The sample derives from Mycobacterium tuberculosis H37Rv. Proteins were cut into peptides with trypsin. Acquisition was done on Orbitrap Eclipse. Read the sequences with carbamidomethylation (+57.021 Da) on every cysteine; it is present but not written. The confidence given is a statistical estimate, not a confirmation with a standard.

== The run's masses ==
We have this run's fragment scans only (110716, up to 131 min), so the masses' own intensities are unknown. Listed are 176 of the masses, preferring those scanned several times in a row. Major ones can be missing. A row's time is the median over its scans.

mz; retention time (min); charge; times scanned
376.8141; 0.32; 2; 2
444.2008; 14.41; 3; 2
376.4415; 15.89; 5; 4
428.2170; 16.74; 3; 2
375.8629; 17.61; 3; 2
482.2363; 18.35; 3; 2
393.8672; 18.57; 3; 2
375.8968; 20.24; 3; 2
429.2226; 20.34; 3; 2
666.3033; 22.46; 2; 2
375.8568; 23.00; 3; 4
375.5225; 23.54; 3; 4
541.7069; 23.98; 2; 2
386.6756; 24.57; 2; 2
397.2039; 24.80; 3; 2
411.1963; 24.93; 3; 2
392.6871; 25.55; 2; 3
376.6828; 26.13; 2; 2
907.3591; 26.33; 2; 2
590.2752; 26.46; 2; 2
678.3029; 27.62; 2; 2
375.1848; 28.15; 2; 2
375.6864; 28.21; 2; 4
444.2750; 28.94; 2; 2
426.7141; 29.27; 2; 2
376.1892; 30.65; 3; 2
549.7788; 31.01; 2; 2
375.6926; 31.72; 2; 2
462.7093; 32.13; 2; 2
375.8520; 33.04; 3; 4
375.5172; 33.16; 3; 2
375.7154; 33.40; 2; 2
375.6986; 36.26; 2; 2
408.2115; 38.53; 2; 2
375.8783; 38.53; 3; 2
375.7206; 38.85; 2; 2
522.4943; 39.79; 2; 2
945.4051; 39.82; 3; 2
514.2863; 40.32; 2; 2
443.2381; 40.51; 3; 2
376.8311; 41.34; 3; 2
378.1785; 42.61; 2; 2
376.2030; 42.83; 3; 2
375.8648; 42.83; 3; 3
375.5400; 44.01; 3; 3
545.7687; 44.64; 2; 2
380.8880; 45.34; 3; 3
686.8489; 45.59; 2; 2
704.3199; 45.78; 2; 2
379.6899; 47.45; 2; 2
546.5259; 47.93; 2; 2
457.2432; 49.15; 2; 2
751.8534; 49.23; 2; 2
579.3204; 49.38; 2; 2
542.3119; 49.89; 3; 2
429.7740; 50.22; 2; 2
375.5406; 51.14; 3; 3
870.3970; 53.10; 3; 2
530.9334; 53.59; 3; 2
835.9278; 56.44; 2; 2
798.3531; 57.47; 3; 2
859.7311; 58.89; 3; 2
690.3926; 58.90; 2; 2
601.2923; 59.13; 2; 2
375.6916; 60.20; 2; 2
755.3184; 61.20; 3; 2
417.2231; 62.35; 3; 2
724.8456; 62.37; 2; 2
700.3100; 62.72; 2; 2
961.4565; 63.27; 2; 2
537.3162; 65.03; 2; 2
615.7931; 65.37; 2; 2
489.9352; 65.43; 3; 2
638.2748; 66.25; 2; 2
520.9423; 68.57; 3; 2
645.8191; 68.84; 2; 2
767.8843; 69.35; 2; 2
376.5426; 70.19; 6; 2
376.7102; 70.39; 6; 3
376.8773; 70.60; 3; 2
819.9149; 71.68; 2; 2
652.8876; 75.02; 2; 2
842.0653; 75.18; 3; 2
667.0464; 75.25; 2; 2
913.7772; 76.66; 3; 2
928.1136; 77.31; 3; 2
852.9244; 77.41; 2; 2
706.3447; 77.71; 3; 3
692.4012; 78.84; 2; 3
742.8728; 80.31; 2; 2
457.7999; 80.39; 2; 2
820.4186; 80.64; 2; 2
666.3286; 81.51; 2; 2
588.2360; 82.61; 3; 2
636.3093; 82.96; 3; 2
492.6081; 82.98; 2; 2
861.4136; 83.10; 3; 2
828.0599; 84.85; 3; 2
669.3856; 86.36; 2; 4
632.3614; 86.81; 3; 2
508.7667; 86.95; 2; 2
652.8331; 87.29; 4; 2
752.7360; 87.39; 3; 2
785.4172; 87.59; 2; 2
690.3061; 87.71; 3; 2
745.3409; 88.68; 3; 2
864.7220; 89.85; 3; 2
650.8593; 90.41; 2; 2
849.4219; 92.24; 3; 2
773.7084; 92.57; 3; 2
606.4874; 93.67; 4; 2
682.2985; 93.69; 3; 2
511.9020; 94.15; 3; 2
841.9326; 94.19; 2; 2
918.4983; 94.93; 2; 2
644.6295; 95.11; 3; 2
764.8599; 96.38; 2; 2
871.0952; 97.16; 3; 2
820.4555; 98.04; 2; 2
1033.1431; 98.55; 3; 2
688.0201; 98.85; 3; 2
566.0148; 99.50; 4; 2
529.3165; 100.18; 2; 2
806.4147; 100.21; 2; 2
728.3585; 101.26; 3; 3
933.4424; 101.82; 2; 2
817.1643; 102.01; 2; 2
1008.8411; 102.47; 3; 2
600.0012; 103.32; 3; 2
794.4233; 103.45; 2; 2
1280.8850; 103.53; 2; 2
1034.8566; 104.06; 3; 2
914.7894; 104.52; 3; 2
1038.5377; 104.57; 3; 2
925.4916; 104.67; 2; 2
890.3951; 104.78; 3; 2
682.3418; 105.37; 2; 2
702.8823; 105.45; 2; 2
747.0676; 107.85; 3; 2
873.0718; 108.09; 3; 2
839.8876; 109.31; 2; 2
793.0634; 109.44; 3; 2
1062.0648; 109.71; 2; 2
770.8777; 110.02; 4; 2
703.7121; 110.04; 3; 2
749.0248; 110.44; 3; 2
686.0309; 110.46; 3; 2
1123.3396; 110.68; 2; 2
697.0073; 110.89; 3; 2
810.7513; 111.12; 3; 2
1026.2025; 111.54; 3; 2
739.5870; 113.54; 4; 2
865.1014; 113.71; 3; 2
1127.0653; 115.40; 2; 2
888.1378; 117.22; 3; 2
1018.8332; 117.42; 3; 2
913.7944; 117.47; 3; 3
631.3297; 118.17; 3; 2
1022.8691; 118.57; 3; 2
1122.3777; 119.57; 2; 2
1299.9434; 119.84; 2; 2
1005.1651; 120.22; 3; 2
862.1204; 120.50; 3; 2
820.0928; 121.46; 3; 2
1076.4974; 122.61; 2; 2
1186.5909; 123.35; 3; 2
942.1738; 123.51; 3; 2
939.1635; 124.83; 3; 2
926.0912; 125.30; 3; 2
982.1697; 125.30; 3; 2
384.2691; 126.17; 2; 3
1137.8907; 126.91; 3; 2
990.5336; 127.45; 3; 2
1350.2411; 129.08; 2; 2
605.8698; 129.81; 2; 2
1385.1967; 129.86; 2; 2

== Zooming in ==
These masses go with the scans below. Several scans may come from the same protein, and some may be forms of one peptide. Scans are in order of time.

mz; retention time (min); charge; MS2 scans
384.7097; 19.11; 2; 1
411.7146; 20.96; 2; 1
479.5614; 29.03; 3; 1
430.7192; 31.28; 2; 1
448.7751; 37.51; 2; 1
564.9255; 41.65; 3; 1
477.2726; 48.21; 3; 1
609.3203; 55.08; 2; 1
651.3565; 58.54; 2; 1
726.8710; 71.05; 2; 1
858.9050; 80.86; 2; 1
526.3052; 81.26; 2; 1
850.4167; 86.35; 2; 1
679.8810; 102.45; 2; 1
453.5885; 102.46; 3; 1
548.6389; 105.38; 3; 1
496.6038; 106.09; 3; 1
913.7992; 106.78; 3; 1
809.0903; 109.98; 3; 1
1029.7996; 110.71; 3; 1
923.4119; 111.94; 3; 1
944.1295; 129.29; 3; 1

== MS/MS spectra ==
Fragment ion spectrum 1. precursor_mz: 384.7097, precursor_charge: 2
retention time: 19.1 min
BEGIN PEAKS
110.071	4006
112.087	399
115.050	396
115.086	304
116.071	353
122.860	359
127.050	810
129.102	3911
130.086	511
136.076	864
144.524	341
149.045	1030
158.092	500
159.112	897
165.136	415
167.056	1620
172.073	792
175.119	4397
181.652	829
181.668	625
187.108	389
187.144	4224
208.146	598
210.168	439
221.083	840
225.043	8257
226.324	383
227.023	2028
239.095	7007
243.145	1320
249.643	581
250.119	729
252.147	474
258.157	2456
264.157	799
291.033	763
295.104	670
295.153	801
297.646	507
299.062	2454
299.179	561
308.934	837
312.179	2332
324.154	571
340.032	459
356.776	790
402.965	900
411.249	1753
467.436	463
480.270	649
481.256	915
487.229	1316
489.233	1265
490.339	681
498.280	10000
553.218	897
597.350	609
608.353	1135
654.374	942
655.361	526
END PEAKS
Fragment matches: 175.12 (y1 +R), 312.18 (y2 +H), 411.25 (y3 +V), 498.28 (y4 +S), 249.64 (y4²⁺), 597.35 (y5 +V), 299.18 (y5²⁺), 654.37 (y6 +G), 115.05 (b2 +GG), 172.07 (b3 +G), 158.09 (y1-NH3), 295.15 (y2-NH3), 480.27 (y4-H2O), 481.26 (y4-NH3), 110.07 (immonium H), 112.09 (immonium R-NH3)
Ranked matches:
- GGGVSVHR, probability 99%
Source protein: Bifunctional (p)ppGpp synthase/hydrolase RelA (relA, P9WHG9)

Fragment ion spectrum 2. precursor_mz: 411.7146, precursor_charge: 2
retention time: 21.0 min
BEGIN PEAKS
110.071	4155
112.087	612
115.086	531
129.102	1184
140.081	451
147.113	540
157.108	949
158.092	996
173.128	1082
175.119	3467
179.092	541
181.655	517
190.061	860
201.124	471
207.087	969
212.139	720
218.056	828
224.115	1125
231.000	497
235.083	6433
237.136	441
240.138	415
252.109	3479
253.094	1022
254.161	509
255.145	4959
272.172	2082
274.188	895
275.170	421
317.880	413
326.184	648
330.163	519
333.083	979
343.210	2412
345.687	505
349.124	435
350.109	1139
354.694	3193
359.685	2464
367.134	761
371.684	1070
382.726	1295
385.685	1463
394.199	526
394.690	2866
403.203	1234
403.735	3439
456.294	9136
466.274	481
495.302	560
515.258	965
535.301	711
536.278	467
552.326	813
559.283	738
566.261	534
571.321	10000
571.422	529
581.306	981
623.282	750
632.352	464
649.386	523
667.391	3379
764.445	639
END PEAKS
Fragment matches: 175.12 (y1 +R), 272.17 (y2 +P), 343.21 (y3 +A), 456.29 (y4 +L), 571.32 (y5 +D), 354.69 (y6²⁺ +H), 252.11 (b2 +NH), 367.13 (b3 +D), 157.11 (y1-H2O), 158.09 (y1-NH3), 254.16 (y2-H2O), 255.15 (y2-NH3), 326.18 (y3-NH3), 345.69 (y6-H2O²⁺), 235.08 (b2-NH3), 349.12 (b3-H2O), 350.11 (b3-NH3), 224.12 (a2), 403.20 (precursor-NH3²⁺), 253.09 (int(HD)), 110.07 (immonium H), 112.09 (immonium R-NH3)
Ranked matches:
- NHDLAPR, probability 99%
Source protein: RNA polymerase-binding protein RbpA (rbpA, P9WHJ5)

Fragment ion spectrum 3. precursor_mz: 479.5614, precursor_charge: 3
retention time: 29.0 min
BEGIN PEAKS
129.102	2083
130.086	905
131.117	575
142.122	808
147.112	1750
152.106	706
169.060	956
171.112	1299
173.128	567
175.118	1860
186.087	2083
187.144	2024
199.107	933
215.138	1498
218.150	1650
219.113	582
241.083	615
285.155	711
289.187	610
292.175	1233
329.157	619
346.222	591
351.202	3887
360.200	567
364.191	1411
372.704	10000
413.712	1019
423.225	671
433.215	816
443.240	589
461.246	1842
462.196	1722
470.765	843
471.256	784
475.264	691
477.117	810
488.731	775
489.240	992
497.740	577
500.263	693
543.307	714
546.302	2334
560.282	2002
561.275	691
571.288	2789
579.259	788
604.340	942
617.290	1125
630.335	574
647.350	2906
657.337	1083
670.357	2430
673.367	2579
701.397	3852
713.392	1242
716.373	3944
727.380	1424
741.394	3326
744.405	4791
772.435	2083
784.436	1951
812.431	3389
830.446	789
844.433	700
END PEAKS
Fragment matches: 175.12 (y1 +R), 579.26 (y5), 433.22 (y8²⁺ +TGK), 497.74 (y9²⁺ +E), 488.73 (y9-H2O²⁺), 241.08 (b2-H2O)
Ranked matches:
- EEALETGKDAM(ox)AR, probability 90%
Source protein: Bifunctional (p)ppGpp synthase/hydrolase RelA (relA, P9WHG9)
Probably co-isolated: GQVLAEQGR (2+, m/z 479.26): 186.09 (b2), 285.16 (b3), 360.20 (y3), 489.24 (y4), 560.28 (y5), 673.37 (y6), 772.44 (y7)

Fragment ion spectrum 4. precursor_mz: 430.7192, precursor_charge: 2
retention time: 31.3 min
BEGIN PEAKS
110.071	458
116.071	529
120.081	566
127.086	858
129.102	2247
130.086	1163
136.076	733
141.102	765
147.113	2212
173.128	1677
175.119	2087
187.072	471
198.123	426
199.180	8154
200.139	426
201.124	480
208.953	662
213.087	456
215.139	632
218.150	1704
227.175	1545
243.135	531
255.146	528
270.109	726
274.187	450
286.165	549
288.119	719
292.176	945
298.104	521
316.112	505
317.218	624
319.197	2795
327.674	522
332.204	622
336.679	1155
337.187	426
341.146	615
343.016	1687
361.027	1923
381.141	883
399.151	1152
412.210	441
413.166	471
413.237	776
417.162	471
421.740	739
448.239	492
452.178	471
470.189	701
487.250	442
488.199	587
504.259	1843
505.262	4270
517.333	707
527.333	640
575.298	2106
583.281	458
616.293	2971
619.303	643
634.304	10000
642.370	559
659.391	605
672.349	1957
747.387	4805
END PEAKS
Fragment matches: 175.12 (y1 +R), 504.26 (y4 +TMP), 575.30 (y5 +A), 672.35 (y6 +P), 336.68 (y6²⁺), 255.15 (y2-NH3), 327.67 (y6-H2O²⁺)
Ranked matches:
- STPATMPR, probability 90%
Source protein: Bifunctional (p)ppGpp synthase/hydrolase RelA (relA, P9WHG9)
Probably co-isolated: LLEGETAK (2+, m/z 430.74): 147.11 (y1), 218.15 (y2), 227.18 (b2), 319.20 (y3), 413.24 (b4), 448.24 (y4), 505.26 (y5), 634.30 (y6), 747.39 (y7)

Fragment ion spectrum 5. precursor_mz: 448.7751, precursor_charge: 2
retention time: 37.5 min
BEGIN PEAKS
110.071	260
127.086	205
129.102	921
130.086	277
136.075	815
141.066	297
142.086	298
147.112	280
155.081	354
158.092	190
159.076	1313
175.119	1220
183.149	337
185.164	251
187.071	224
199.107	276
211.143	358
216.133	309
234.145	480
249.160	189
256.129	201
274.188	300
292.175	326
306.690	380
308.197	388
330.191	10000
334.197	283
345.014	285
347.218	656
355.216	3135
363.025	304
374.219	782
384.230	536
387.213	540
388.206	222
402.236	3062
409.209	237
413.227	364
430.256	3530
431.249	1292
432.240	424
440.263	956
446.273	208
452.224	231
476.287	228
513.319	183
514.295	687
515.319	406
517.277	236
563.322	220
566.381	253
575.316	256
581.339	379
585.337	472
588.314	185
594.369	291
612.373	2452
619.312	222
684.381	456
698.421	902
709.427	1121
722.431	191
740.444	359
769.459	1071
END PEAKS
Fragment matches: 175.12 (y1 +R), 513.32 (y4 +PLQ), 740.44 (y7 +GGL), 384.23 (b4), 594.37 (b6 +PL), 722.43 (b7 +Q), 158.09 (y1-NH3), 566.38 (a6), 440.26 (precursor-NH3²⁺)
Ranked matches:
- RGGLPLQR, probability 85%
- anything else, probability 15%
Source protein: Bifunctional (p)ppGpp synthase/hydrolase RelA (relA, P9WHG9)

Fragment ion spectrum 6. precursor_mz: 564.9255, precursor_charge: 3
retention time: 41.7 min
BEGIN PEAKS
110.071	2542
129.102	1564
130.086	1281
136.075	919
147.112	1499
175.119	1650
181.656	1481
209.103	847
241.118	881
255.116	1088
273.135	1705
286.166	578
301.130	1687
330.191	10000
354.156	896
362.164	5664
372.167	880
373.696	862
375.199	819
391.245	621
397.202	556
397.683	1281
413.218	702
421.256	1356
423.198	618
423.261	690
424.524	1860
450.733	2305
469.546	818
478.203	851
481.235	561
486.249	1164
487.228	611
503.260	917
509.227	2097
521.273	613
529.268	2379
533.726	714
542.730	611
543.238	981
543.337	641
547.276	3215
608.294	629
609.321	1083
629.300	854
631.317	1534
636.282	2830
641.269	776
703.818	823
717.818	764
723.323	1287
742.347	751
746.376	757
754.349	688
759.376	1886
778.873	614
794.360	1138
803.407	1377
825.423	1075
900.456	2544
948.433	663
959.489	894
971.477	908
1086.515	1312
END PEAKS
Fragment matches: 175.12 (y1 +R), 375.20 (y3 +AE), 503.26 (y4 +Q), 631.32 (y5 +Q), 759.38 (y6 +Q), 959.49 (y8 +SL), 742.35 (y6-NH3)
Ranked matches:
- TDCTNAASLQQQAER, probability 90%
Source protein: Bifunctional (p)ppGpp synthase/hydrolase RelA (relA, P9WHG9)
Probably co-isolated: HYAHVDAPGHADYIK (3+, m/z 565.27): 147.11 (y1), 301.13 (b2), 372.17 (b3), 423.26 (y3), 509.23 (b4), 608.29 (b5), 609.32 (y5), 723.32 (b6), 794.36 (b7), 803.41 (y7), 900.46 (y8), 948.43 (b9)

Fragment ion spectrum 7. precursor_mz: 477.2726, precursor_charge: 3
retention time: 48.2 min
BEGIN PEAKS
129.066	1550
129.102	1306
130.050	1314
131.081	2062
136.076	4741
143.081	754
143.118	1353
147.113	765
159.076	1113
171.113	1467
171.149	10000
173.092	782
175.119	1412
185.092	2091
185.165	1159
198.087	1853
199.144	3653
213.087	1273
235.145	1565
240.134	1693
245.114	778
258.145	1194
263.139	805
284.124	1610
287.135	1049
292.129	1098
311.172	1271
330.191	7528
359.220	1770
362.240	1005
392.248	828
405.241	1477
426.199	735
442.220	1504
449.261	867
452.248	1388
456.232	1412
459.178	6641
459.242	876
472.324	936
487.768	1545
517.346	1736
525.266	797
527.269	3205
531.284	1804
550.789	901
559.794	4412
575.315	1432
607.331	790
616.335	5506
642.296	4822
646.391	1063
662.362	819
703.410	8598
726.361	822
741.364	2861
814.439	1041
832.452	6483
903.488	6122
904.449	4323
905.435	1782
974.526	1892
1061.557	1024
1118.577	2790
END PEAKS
Fragment matches: 147.11 (y1 +K), 517.35 (y4 +TIR), 646.39 (y5 +E), 703.41 (y6 +G), 832.45 (y7 +E), 903.49 (y8 +A), 452.25 (y8²⁺), 974.53 (y9 +A), 487.77 (y9²⁺), 1061.56 (y10 +S), 531.28 (y10²⁺), 1118.58 (y11 +G), 559.79 (y11²⁺), 616.34 (y12²⁺ +L), 199.14 (b2 +VV), 129.10 (y1-H2O), 814.44 (y7-H2O), 550.79 (y11-H2O²⁺), 607.33 (y12-H2O²⁺), 171.15 (a2), 131.08 (int(SA-CO)), 143.08 (int(AA)), 143.12 (int(LG-CO)), 159.08 (int(SA)), 171.11 (int(LG)), 240.13 (int(LGS-H2O)), 258.15 (int(LGS)), 287.14 (int(GSAA))
Ranked matches:
- VVLGSAAEGETIRK, probability 99%
Source protein: Bifunctional (p)ppGpp synthase/hydrolase RelA (relA, P9WHG9)
Probably co-isolated: DPAAAVYVDAGHSR (3+, m/z 476.90): 175.12 (y1), 213.09 (b2), 284.12 (b3), 426.20 (b5), 456.23 (y4), 525.27 (b6), 527.27 (y5), 642.30 (y6), 741.36 (y7)

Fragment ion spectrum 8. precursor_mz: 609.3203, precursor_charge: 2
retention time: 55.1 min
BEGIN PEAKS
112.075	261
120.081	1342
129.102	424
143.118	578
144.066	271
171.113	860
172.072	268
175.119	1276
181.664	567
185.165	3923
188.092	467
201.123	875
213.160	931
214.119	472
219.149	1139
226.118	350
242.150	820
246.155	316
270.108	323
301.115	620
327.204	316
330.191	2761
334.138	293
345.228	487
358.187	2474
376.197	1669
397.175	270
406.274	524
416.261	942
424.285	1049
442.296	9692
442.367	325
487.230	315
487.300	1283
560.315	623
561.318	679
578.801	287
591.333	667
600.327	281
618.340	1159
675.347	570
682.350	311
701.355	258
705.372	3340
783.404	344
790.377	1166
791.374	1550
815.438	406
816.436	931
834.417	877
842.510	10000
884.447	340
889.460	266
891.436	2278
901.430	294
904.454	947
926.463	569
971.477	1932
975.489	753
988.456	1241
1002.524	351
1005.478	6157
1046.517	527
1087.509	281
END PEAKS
Fragment matches: 175.12 (y1 +R), 246.16 (y2 +A), 345.23 (y3 +V), 416.26 (y4 +A), 487.30 (y5 +A), 618.34 (y6 +M), 705.37 (y7 +S), 834.42 (y8 +E), 891.44 (y9 +G), 1005.48 (y10 +N), 213.16 (b2 +LV), 327.20 (b3 +N), 988.46 (y10-NH3), 185.17 (a2), 242.15 (int(AAV)), 301.12 (int(NGE))
Ranked matches:
- LVNGESMAAVAR, probability 99%
Source protein: Bifunctional (p)ppGpp synthase/hydrolase RelA (relA, P9WHG9)

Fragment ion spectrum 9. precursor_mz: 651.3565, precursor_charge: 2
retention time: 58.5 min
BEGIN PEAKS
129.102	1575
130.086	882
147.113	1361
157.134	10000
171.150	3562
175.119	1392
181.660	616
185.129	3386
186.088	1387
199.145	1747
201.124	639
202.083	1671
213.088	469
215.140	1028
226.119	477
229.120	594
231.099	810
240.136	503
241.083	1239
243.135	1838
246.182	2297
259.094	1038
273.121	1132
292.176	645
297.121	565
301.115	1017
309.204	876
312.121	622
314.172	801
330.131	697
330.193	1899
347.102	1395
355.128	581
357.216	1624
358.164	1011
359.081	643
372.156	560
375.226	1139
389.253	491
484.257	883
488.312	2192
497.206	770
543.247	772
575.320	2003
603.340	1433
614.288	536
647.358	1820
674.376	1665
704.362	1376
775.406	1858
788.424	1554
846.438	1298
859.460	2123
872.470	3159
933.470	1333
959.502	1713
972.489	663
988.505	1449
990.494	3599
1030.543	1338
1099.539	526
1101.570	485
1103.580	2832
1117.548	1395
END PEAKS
Against scan 7, the neutral mass is about 128.10 Da lighter. Recurring here: that scan's b2. Shifted by that mass: scan 7's y4 to 389.25 (y3 here), y6 to 575.32 (y5 here), y7 to 704.36 (y6 here), y8 to 775.41 (y7 here), y9 to 846.44 (y8 here).
Fragment matches: 175.12 (y1 +R), 389.25 (y3 +TI), 575.32 (y5 +GE), 704.36 (y6 +E), 775.41 (y7 +A), 846.44 (y8 +A), 933.47 (y9 +S), 990.49 (y10 +G), 1103.58 (y11 +L), 199.15 (b2 +VV), 972.49 (y10-H2O), 171.15 (a2), 357.22 (int(VLGS))
Ranked matches:
- VVLGSAAEGETIR, probability 99%
Source protein: Bifunctional (p)ppGpp synthase/hydrolase RelA (relA, P9WHG9)

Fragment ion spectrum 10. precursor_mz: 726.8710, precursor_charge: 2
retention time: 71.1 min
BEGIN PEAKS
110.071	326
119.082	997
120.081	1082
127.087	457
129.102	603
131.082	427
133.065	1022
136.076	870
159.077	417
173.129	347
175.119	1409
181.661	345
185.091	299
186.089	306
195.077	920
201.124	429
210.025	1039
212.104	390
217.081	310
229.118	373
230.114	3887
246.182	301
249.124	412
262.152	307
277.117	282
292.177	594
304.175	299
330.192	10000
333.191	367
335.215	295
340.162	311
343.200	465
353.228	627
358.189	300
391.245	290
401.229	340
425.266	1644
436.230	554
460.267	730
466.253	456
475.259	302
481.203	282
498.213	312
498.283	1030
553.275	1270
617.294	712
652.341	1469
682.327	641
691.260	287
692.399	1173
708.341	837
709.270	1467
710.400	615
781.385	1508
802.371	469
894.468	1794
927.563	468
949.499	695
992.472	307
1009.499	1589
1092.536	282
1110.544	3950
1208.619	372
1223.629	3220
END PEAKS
Fragment matches: 175.12 (y1 +R), 333.19 (y3 +SA), 553.28 (y5 +GY), 652.34 (y6 +V), 781.39 (y7 +E), 894.47 (y8 +L), 1009.50 (y9 +D), 1110.54 (y10 +T), 1223.63 (y11 +I), 230.11 (b2 +TQ), 343.20 (b3 +I), 992.47 (y9-NH3), 1092.54 (y10-H2O), 212.10 (b2-H2O), 136.08 (immonium Y)
Ranked matches:
- TQITDLEVGYSAR, probability 99%
Source protein: Ribonuclease VapC51 (vapC51, L0T5V6)

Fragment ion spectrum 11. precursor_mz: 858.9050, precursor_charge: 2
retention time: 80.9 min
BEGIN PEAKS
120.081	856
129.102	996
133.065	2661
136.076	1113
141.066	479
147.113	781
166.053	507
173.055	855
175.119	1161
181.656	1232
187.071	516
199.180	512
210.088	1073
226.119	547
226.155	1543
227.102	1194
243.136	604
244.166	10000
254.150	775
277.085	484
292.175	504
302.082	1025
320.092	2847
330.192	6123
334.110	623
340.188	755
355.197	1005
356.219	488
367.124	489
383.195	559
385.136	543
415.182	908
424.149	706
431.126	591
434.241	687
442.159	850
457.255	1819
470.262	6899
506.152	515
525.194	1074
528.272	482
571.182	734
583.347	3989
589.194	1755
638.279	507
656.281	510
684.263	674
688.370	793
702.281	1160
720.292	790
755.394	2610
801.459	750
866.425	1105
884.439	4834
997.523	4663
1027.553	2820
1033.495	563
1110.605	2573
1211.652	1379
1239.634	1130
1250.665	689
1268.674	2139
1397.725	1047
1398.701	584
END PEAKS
Fragment matches: 147.11 (y1 +K), 244.17 (y2 +P), 470.26 (y4 +PE), 583.35 (y5 +L), 755.39 (y7 +GD), 884.44 (y8 +E), 997.52 (y9 +I), 1110.61 (y10 +L), 1211.65 (y11 +T), 1268.67 (y12 +G), 1397.73 (y13 +E), 173.06 (b2 +N(deam)G), 320.09 (b3 +M(ox)), 506.15 (b5 +EG), 720.29 (b7 +TL), 129.10 (y1-H2O), 226.16 (y2-H2O), 355.20 (y3-H2O), 866.43 (y8-H2O), 1250.67 (y12-H2O), 302.08 (b3-H2O), 385.14 (b4-CH4SO), 431.13 (b4-H2O), 442.16 (b5-CH4SO), 589.19 (b6-H2O), 702.28 (b7-H2O), 187.07 (int(EG)), 227.10 (int(PE)), 243.14 (int(IE)), 277.09 (int(M(ox)E)), 334.11 (int(GM(ox)E)), 340.19 (int(LPE)), 356.22 (int(LIE)), 383.20 (int(GDLP)), 415.18 (int(IEGD))
Ranked matches:
- N(deam)GM(ox)EGTLIEGDLPEPK, probability 98%
Source protein: RNA polymerase-binding protein RbpA (rbpA, P9WHJ5)

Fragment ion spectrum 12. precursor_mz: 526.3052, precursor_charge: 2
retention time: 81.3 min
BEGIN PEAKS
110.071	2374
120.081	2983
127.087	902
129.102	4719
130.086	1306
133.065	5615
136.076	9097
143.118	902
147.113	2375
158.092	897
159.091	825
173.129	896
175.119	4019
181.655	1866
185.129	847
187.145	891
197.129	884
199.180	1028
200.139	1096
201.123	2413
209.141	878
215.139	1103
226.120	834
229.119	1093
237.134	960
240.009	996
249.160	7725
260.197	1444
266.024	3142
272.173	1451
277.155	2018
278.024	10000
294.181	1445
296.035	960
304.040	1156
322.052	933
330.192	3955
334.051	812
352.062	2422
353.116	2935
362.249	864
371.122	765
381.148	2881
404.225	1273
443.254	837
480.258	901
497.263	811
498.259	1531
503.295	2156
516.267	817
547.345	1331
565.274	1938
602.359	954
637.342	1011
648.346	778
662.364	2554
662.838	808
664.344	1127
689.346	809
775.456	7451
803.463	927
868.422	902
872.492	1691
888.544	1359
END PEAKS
Fragment matches: 147.11 (y1 +K), 260.20 (y2 +I), 547.35 (y5 +TSV), 775.46 (y7 +LD), 888.54 (y8 +L), 277.16 (b2 +YL), 129.10 (y1-H2O), 130.09 (y1-NH3), 215.14 (y4-NH3²⁺), 249.16 (a2), 136.08 (immonium Y)
Ranked matches:
- YLLDTSVIK, probability 99%
Source protein: Ribonuclease VapC51 (vapC51, L0T5V6)

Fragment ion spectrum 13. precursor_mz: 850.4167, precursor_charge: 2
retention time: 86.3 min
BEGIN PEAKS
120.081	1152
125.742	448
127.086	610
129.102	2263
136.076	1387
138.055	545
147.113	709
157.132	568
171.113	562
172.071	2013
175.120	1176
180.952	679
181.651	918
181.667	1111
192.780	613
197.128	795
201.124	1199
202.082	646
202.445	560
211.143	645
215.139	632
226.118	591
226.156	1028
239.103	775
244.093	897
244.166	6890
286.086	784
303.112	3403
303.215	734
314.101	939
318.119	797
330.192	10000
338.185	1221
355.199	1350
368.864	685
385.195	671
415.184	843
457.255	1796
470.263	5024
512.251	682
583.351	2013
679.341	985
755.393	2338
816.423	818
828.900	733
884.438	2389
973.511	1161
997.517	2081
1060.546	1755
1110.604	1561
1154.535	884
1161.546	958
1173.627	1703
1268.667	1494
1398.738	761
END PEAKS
Compared with scan 11, the neutral mass is about 16.98 Da lighter. Recurring here: scan 11's y2, y4, y5, y7, y8, y9, y10 and y12. Shifted by that mass: that scan's b3 to 303.11.
Fragment matches: 147.11 (y1 +K), 244.17 (y2 +P), 470.26 (y4 +PE), 583.35 (y5 +L), 755.39 (y7 +GD), 884.44 (y8 +E), 997.52 (y9 +I), 1110.60 (y10 +L), 1268.67 (y12 +GT), 172.07 (b2 +NG), 303.11 (b3 +M), 129.10 (y1-H2O), 226.16 (y2-H2O), 355.20 (y3-H2O), 286.09 (b3-NH3), 197.13 (int(TL-H2O)), 211.14 (int(LP)), 215.14 (int(TL)), 415.18 (int(IEGD))
Ranked matches:
- NGMEGTLIEGDLPEPK, probability 99%
Source protein: RNA polymerase-binding protein RbpA (rbpA, P9WHJ5)

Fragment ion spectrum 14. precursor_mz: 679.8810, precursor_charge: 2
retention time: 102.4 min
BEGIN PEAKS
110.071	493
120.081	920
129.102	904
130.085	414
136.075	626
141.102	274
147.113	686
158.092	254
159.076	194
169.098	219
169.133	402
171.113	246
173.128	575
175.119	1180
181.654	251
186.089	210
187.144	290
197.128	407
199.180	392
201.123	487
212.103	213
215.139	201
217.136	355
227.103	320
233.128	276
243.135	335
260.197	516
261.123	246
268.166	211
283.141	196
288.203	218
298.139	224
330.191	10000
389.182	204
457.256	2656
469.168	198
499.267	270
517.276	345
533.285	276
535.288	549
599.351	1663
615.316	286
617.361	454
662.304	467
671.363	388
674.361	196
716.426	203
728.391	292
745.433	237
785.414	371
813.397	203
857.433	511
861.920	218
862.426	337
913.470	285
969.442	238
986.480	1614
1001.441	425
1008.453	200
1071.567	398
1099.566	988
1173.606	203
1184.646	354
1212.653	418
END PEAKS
Fragment matches: 147.11 (y1 +K), 260.20 (y2 +L), 615.32 (b5), 728.39 (b6 +L), 857.43 (b7 +E), 986.48 (b8 +E), 1099.57 (b9 +L), 1212.65 (b10 +L), 129.10 (y1-H2O), 130.09 (y1-NH3), 1184.65 (y10-H2O), 969.44 (b8-NH3), 1071.57 (a9), 671.36 (precursor-NH3²⁺)
Ranked matches:
- RSIEELEELLK, probability 99%
Source protein: RNA polymerase-binding protein RbpA (rbpA, P9WHJ5)

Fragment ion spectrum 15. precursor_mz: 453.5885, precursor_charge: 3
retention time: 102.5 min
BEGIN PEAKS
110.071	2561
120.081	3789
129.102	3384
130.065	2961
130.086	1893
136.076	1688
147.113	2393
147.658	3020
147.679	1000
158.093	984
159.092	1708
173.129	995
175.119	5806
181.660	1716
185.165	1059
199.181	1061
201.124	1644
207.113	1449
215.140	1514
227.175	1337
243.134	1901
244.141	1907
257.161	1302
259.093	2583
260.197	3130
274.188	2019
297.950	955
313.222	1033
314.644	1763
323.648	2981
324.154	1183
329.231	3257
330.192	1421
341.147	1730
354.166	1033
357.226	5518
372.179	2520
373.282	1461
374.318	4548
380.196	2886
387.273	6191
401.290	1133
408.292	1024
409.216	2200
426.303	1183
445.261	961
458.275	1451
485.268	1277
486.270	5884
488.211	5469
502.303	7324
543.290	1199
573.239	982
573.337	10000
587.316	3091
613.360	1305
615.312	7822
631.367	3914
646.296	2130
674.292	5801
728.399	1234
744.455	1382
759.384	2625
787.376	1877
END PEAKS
The same neutral mass as scan 14, at another charge and at about the same time. The peaks in common include that scan's b5, b6, y1 and y2.
Fragment matches: 147.11 (y1 +K), 260.20 (y2 +L), 373.28 (y3 +L), 631.37 (y5 +EE), 744.46 (y6 +L), 244.14 (b2 +RS), 357.23 (b3 +I), 486.27 (b4 +E), 615.31 (b5 +E), 728.40 (b6 +L), 129.10 (y1-H2O), 130.09 (y1-NH3), 613.36 (y5-H2O), 329.23 (a3), 458.28 (a4), 587.32 (a5), 354.17 (int(IEE-H2O)), 372.18 (int(IEE))
Ranked matches:
- RSIEELEELLK, probability 99%
Source protein: RNA polymerase-binding protein RbpA (rbpA, P9WHJ5)

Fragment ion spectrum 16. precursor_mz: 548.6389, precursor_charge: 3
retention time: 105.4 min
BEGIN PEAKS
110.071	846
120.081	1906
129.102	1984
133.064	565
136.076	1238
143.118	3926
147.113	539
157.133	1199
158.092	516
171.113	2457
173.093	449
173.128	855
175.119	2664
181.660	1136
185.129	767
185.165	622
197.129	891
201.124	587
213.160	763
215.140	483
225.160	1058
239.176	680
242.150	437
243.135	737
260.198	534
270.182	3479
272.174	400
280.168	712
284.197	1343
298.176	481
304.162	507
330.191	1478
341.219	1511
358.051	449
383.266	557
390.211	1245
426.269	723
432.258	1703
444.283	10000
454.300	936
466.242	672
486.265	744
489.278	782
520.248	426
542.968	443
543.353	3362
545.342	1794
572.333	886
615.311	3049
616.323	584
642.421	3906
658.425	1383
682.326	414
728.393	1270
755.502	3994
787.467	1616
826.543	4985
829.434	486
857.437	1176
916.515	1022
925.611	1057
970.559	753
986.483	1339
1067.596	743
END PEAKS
Against scan 14, this peptide measures about 285.15 Da heavier. The peaks in common include scan 14's b5, b6, b7 and b8. Shifted by that mass: that scan's y1 to 432.26 (y3 here), y2 to 545.34 (y4 here).
Fragment matches: 175.12 (y1 +R), 304.16 (y2 +E), 432.26 (y3 +K), 545.34 (y4 +L), 658.43 (y5 +L), 787.47 (y6 +E), 916.52 (y7 +E), 486.27 (b4), 615.31 (b5 +E), 728.39 (b6 +L), 857.44 (b7 +E), 986.48 (b8 +E), 158.09 (y1-NH3), 542.97 (precursor-NH3³⁺)
Ranked matches:
- RSIEELEELLKER, probability 99%
Source protein: RNA polymerase-binding protein RbpA (rbpA, P9WHJ5)
Probably co-isolated: GLVALVVPSLK (2+, m/z 548.36): 147.11 (y1), 171.11 (b2), 260.20 (y2), 270.18 (b3), 341.22 (b4), 444.28 (y4), 454.30 (b5), 543.35 (y5), 642.42 (y6), 755.50 (y7), 826.54 (y8), 925.61 (y9)

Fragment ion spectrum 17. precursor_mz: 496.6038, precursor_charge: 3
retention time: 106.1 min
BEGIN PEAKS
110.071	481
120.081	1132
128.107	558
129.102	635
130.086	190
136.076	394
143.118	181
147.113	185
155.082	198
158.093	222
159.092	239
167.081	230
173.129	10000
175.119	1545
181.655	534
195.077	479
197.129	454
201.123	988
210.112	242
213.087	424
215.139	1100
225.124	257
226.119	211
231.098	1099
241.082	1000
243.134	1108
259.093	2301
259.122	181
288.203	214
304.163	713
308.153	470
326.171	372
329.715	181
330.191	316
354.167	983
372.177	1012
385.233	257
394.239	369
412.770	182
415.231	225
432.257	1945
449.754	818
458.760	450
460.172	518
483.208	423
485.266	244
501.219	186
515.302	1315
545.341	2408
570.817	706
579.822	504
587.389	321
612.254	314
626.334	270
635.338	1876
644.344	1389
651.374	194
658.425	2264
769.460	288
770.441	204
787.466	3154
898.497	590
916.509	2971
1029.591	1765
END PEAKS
Relative to scan 16, the neutral mass is about 156.11 Da lighter. The peaks in common include scan 16's y1, y2, y3, y4, y5, y6 and y7.
Fragment matches: 175.12 (y1 +R), 304.16 (y2 +E), 432.26 (y3 +K), 545.34 (y4 +L), 658.43 (y5 +L), 329.72 (y5²⁺), 787.47 (y6 +E), 394.24 (y6²⁺), 916.51 (y7 +E), 458.76 (y7²⁺), 1029.59 (y8 +L), 515.30 (y8²⁺), 579.82 (y9²⁺ +E), 644.34 (y10²⁺ +E), 201.12 (b2 +SI), 158.09 (y1-NH3), 415.23 (y3-NH3), 769.46 (y6-H2O), 770.44 (y6-NH3), 385.23 (y6-H2O²⁺), 898.50 (y7-H2O), 449.75 (y7-H2O²⁺), 570.82 (y9-H2O²⁺), 635.34 (y10-H2O²⁺), 173.13 (a2), 215.14 (int(IE-CO)), 225.12 (int(IE-H2O)), 231.10 (int(EE-CO)), 241.08 (int(EE-H2O)), 243.13 (int(IE)), 259.09 (int(EE)), 354.17 (int(IEE-H2O)), 372.18 (int(IEE)), 501.22 (int(EELE))
Ranked matches:
- SIEELEELLKER, probability 99%
Source protein: RNA polymerase-binding protein RbpA (rbpA, P9WHJ5)

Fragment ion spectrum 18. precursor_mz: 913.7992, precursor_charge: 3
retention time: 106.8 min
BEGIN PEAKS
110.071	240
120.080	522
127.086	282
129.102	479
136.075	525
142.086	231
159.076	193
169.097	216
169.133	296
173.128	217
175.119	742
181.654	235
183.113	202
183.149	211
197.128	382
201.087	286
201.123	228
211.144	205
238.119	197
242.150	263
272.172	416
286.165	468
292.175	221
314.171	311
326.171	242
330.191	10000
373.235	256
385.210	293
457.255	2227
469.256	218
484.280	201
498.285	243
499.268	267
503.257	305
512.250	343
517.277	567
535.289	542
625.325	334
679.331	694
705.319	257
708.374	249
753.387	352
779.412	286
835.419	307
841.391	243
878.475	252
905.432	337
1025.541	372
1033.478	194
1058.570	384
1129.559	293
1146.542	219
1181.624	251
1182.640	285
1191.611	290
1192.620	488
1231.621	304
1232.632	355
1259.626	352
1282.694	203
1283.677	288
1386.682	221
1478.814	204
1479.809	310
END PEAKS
Fragment matches: 175.12 (y1 +R), 835.42 (y7), 503.26 (y9²⁺ +AV), 1386.68 (y12 +FAY), 385.21 (b4), 110.07 (immonium H), 120.08 (immonium F), 136.08 (immonium Y)
Ranked matches:
- GDVITLPTGSTPVDFAYAVHTEVGHR, probability 60%
- anything else, probability 40%
Source protein: Bifunctional (p)ppGpp synthase/hydrolase RelA (relA, P9WHG9), if the peptide is right
Probably co-isolated: VRDTNTGAETTLPVTGVFVAIGHEPR (3+, m/z 913.15): 272.17 (y2), 708.37 (y6), 779.41 (y7), 1146.54 (b11), 1259.63 (b12), 1282.69 (y12), 1478.81 (y14)

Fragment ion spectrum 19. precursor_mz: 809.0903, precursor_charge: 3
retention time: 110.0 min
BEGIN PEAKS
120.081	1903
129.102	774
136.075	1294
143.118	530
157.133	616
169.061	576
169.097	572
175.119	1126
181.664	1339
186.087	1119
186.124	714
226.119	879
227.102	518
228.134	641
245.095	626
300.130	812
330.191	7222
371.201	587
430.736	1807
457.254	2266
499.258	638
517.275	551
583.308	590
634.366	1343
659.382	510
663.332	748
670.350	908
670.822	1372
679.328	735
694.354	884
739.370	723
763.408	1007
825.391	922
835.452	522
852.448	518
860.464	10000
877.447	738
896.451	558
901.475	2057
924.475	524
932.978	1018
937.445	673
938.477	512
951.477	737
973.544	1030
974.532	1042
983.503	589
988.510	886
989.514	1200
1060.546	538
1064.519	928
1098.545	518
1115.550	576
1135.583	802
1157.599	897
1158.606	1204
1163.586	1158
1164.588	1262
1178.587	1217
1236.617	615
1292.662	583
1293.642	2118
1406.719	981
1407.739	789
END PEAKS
Fragment matches: 175.12 (y1 +R), 694.35 (y6), 825.39 (y7 +M), 938.48 (y8 +L), 1163.59 (y11 +PGA), 143.12 (a2), 120.08 (immonium F), 1164.59 (y11+i)
Ranked matches:
- IGVPSQNPNLIEPGALMSGFVER, probability 60%
- anything else, probability 40%
Source protein: Conserved hypothetical proline and threonine rich protein (Rv0312, O07239), if the peptide is right
Probably co-isolated: GQNVYPM(ox)TLLGTFSPYMVVHR (3+, m/z 809.41): 186.09 (b2), 300.13 (b3), 901.48 (y7), 1236.62 (y10), 1293.64 (y11), 1406.72 (y12)

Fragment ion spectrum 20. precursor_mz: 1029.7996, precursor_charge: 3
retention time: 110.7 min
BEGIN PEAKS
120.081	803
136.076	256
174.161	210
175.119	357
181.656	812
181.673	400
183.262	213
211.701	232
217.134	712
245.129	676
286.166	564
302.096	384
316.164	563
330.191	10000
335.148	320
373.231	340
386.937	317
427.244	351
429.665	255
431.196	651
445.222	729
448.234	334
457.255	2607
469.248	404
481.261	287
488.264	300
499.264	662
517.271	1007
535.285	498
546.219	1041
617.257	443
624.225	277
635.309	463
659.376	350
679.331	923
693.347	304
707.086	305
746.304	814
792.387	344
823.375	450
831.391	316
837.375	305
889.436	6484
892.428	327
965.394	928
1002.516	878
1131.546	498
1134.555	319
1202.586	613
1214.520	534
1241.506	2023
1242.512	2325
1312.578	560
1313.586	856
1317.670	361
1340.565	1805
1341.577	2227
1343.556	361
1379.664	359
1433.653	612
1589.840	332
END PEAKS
Fragment matches: 175.12 (y1 +R), 335.15 (y2 +C), 448.23 (y3 +L), 792.39 (y6 +GTW), 889.44 (y7 +P), 445.22 (y7²⁺), 1002.52 (y8 +I), 1131.55 (y9 +E), 1202.59 (y10 +A), 965.39 (b8), 1241.51 (b10 +FE), 1340.57 (b11 +V), 1312.58 (a11), 302.10 (int(ADD)), 316.16 (int(PFA)), 546.22 (int(PFADD)), 617.26 (int(PFADDA)), 120.08 (immonium F), 136.08 (immonium Y), 1242.51 (b10+i), 1313.59 (a11+i), 1341.58 (b11+i)
Ranked matches:
- YRTDNGEEFEVPFADDAEIPGTWLCR, probability 90%
Source protein: RNA polymerase-binding protein RbpA (rbpA, P9WHJ5)

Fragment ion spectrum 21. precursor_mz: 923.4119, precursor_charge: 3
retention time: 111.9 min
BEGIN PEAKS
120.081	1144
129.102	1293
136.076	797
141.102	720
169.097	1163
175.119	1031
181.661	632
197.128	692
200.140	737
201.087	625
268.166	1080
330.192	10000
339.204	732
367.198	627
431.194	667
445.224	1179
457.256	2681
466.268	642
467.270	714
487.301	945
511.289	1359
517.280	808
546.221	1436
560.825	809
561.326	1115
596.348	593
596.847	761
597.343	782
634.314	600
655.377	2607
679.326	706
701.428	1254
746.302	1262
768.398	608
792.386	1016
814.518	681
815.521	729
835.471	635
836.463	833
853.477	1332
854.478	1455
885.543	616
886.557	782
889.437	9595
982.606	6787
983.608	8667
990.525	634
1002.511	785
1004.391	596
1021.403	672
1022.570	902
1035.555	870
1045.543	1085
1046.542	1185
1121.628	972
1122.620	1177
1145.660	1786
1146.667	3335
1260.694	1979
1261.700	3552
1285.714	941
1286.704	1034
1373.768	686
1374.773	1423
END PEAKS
Relative to scan 20, this peptide measures about 319.16 Da lighter. The peaks in common include that scan's y1, y6, y7, y7²⁺ and y8. Shifted by that mass: scan 20's b11 to 1021.40 (b9 here).
Fragment matches: 175.12 (y1 +R), 634.31 (y4 +WLC), 792.39 (y6 +GT), 889.44 (y7 +P), 445.22 (y7²⁺), 1002.51 (y8 +I), 1021.40 (b9), 1004.39 (b9-NH3), 120.08 (immonium F)
Ranked matches:
- TDNGEEFEVPFADDAEIPGTWLCR, probability 90%
Source protein: RNA polymerase-binding protein RbpA (rbpA, P9WHJ5)
Probably co-isolated: SAAKPTVPTPAVAAELDYPALTLAQLR (3+, m/z 922.18): 487.30 (y4), 655.38 (b7), 701.43 (y6), 814.52 (y7), 853.48 (b9), 982.61 (y9), 1260.69 (y11)

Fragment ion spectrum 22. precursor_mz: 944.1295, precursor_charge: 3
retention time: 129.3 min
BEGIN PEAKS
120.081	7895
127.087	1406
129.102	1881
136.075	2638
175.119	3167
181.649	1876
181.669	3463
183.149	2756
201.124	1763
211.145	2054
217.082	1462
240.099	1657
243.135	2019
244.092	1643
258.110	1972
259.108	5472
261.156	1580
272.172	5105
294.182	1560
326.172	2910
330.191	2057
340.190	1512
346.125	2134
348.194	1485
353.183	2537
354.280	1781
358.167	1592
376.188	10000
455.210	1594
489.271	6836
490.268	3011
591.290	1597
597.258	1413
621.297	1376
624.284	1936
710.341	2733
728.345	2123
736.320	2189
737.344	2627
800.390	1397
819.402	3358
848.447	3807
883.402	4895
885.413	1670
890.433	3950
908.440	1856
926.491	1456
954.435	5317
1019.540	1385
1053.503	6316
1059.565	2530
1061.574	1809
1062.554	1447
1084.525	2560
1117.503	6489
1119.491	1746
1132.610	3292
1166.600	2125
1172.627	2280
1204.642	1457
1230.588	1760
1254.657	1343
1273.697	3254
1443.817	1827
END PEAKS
Fragment matches: 175.12 (y1 +R), 621.30 (y5), 736.32 (y6 +D), 883.40 (y7 +F), 954.44 (y8 +A), 1117.50 (y9 +Y), 1230.59 (y10 +I), 258.11 (b2 +EQ), 728.35 (b6), 1084.53 (b9 +IQD), 819.40 (y7-CH4SO), 890.43 (y8-CH4SO), 1053.50 (y9-CH4SO), 240.10 (b2-H2O), 353.18 (b3-H2O), 597.26 (b5-H2O), 710.34 (b6-H2O), 326.17 (int(DPL)), 348.19 (int(IYA)), 120.08 (immonium F), 136.08 (immonium Y)
Ranked matches:
- EQLEDLIQDPLTGFIYAFDDM(ox)LAR picked at isotope +1, probability 90%
Source protein: Conserved hypothetical proline and threonine rich protein (Rv0312, O07239)

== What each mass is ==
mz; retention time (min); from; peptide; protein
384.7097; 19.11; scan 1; GGGVSVHR; relA
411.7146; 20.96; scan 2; NHDLAPR; rbpA
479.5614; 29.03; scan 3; EEALETGKDAM(ox)AR; relA
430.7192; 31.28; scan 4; STPATMPR; relA
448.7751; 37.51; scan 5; RGGLPLQR; relA
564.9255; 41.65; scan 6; TDCTNAASLQQQAER; relA
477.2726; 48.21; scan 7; VVLGSAAEGETIRK; relA
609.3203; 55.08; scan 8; LVNGESMAAVAR; relA
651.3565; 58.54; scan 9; VVLGSAAEGETIR; relA
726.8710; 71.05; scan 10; TQITDLEVGYSAR; vapC51
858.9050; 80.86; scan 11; N(deam)GM(ox)EGTLIEGDLPEPK; rbpA
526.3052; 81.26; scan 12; YLLDTSVIK; vapC51
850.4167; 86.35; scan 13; NGMEGTLIEGDLPEPK; rbpA
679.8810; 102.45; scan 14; RSIEELEELLK; rbpA
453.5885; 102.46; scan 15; RSIEELEELLK; rbpA
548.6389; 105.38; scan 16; RSIEELEELLKER; rbpA
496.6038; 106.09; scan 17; SIEELEELLKER; rbpA
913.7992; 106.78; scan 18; GDVITLPTGSTPVDFAYAVHTEVGHR (uncertain); relA, if the peptide is right
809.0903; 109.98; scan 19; IGVPSQNPNLIEPGALMSGFVER (uncertain); Conserved hypothetical proline and threonine rich protein (O07239), if the peptide is right
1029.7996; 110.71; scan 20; YRTDNGEEFEVPFADDAEIPGTWLCR; rbpA
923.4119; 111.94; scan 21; TDNGEEFEVPFADDAEIPGTWLCR; rbpA
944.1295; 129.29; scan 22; EQLEDLIQDPLTGFIYAFDDM(ox)LAR picked at isotope +1; Conserved hypothetical proline and threonine rich protein (O07239)

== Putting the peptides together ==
- Scans 1, 3, 4, 5, 6, 7, 8 and 9: 8 peptides of Bifunctional (p)ppGpp synthase/hydrolase RelA (relA, P9WHG9). These scans cover residues 114-127, 494-506, 510-529, 575-582 and 623-645 of its 738 residues. Scan 18 may belong here too.
- Scans 2, 11, 13, 14, 15, 16, 17, 20 and 21: 7 peptides of RNA polymerase-binding protein RbpA (rbpA, P9WHJ5). These scans cover residues 21-27, 32-73 and 89-101 of its 111 residues.
- Scans 10 and 12: 2 peptides of Ribonuclease VapC51 (vapC51, L0T5V6). These scans cover residues 5-13 and 36-48 of its 137 residues.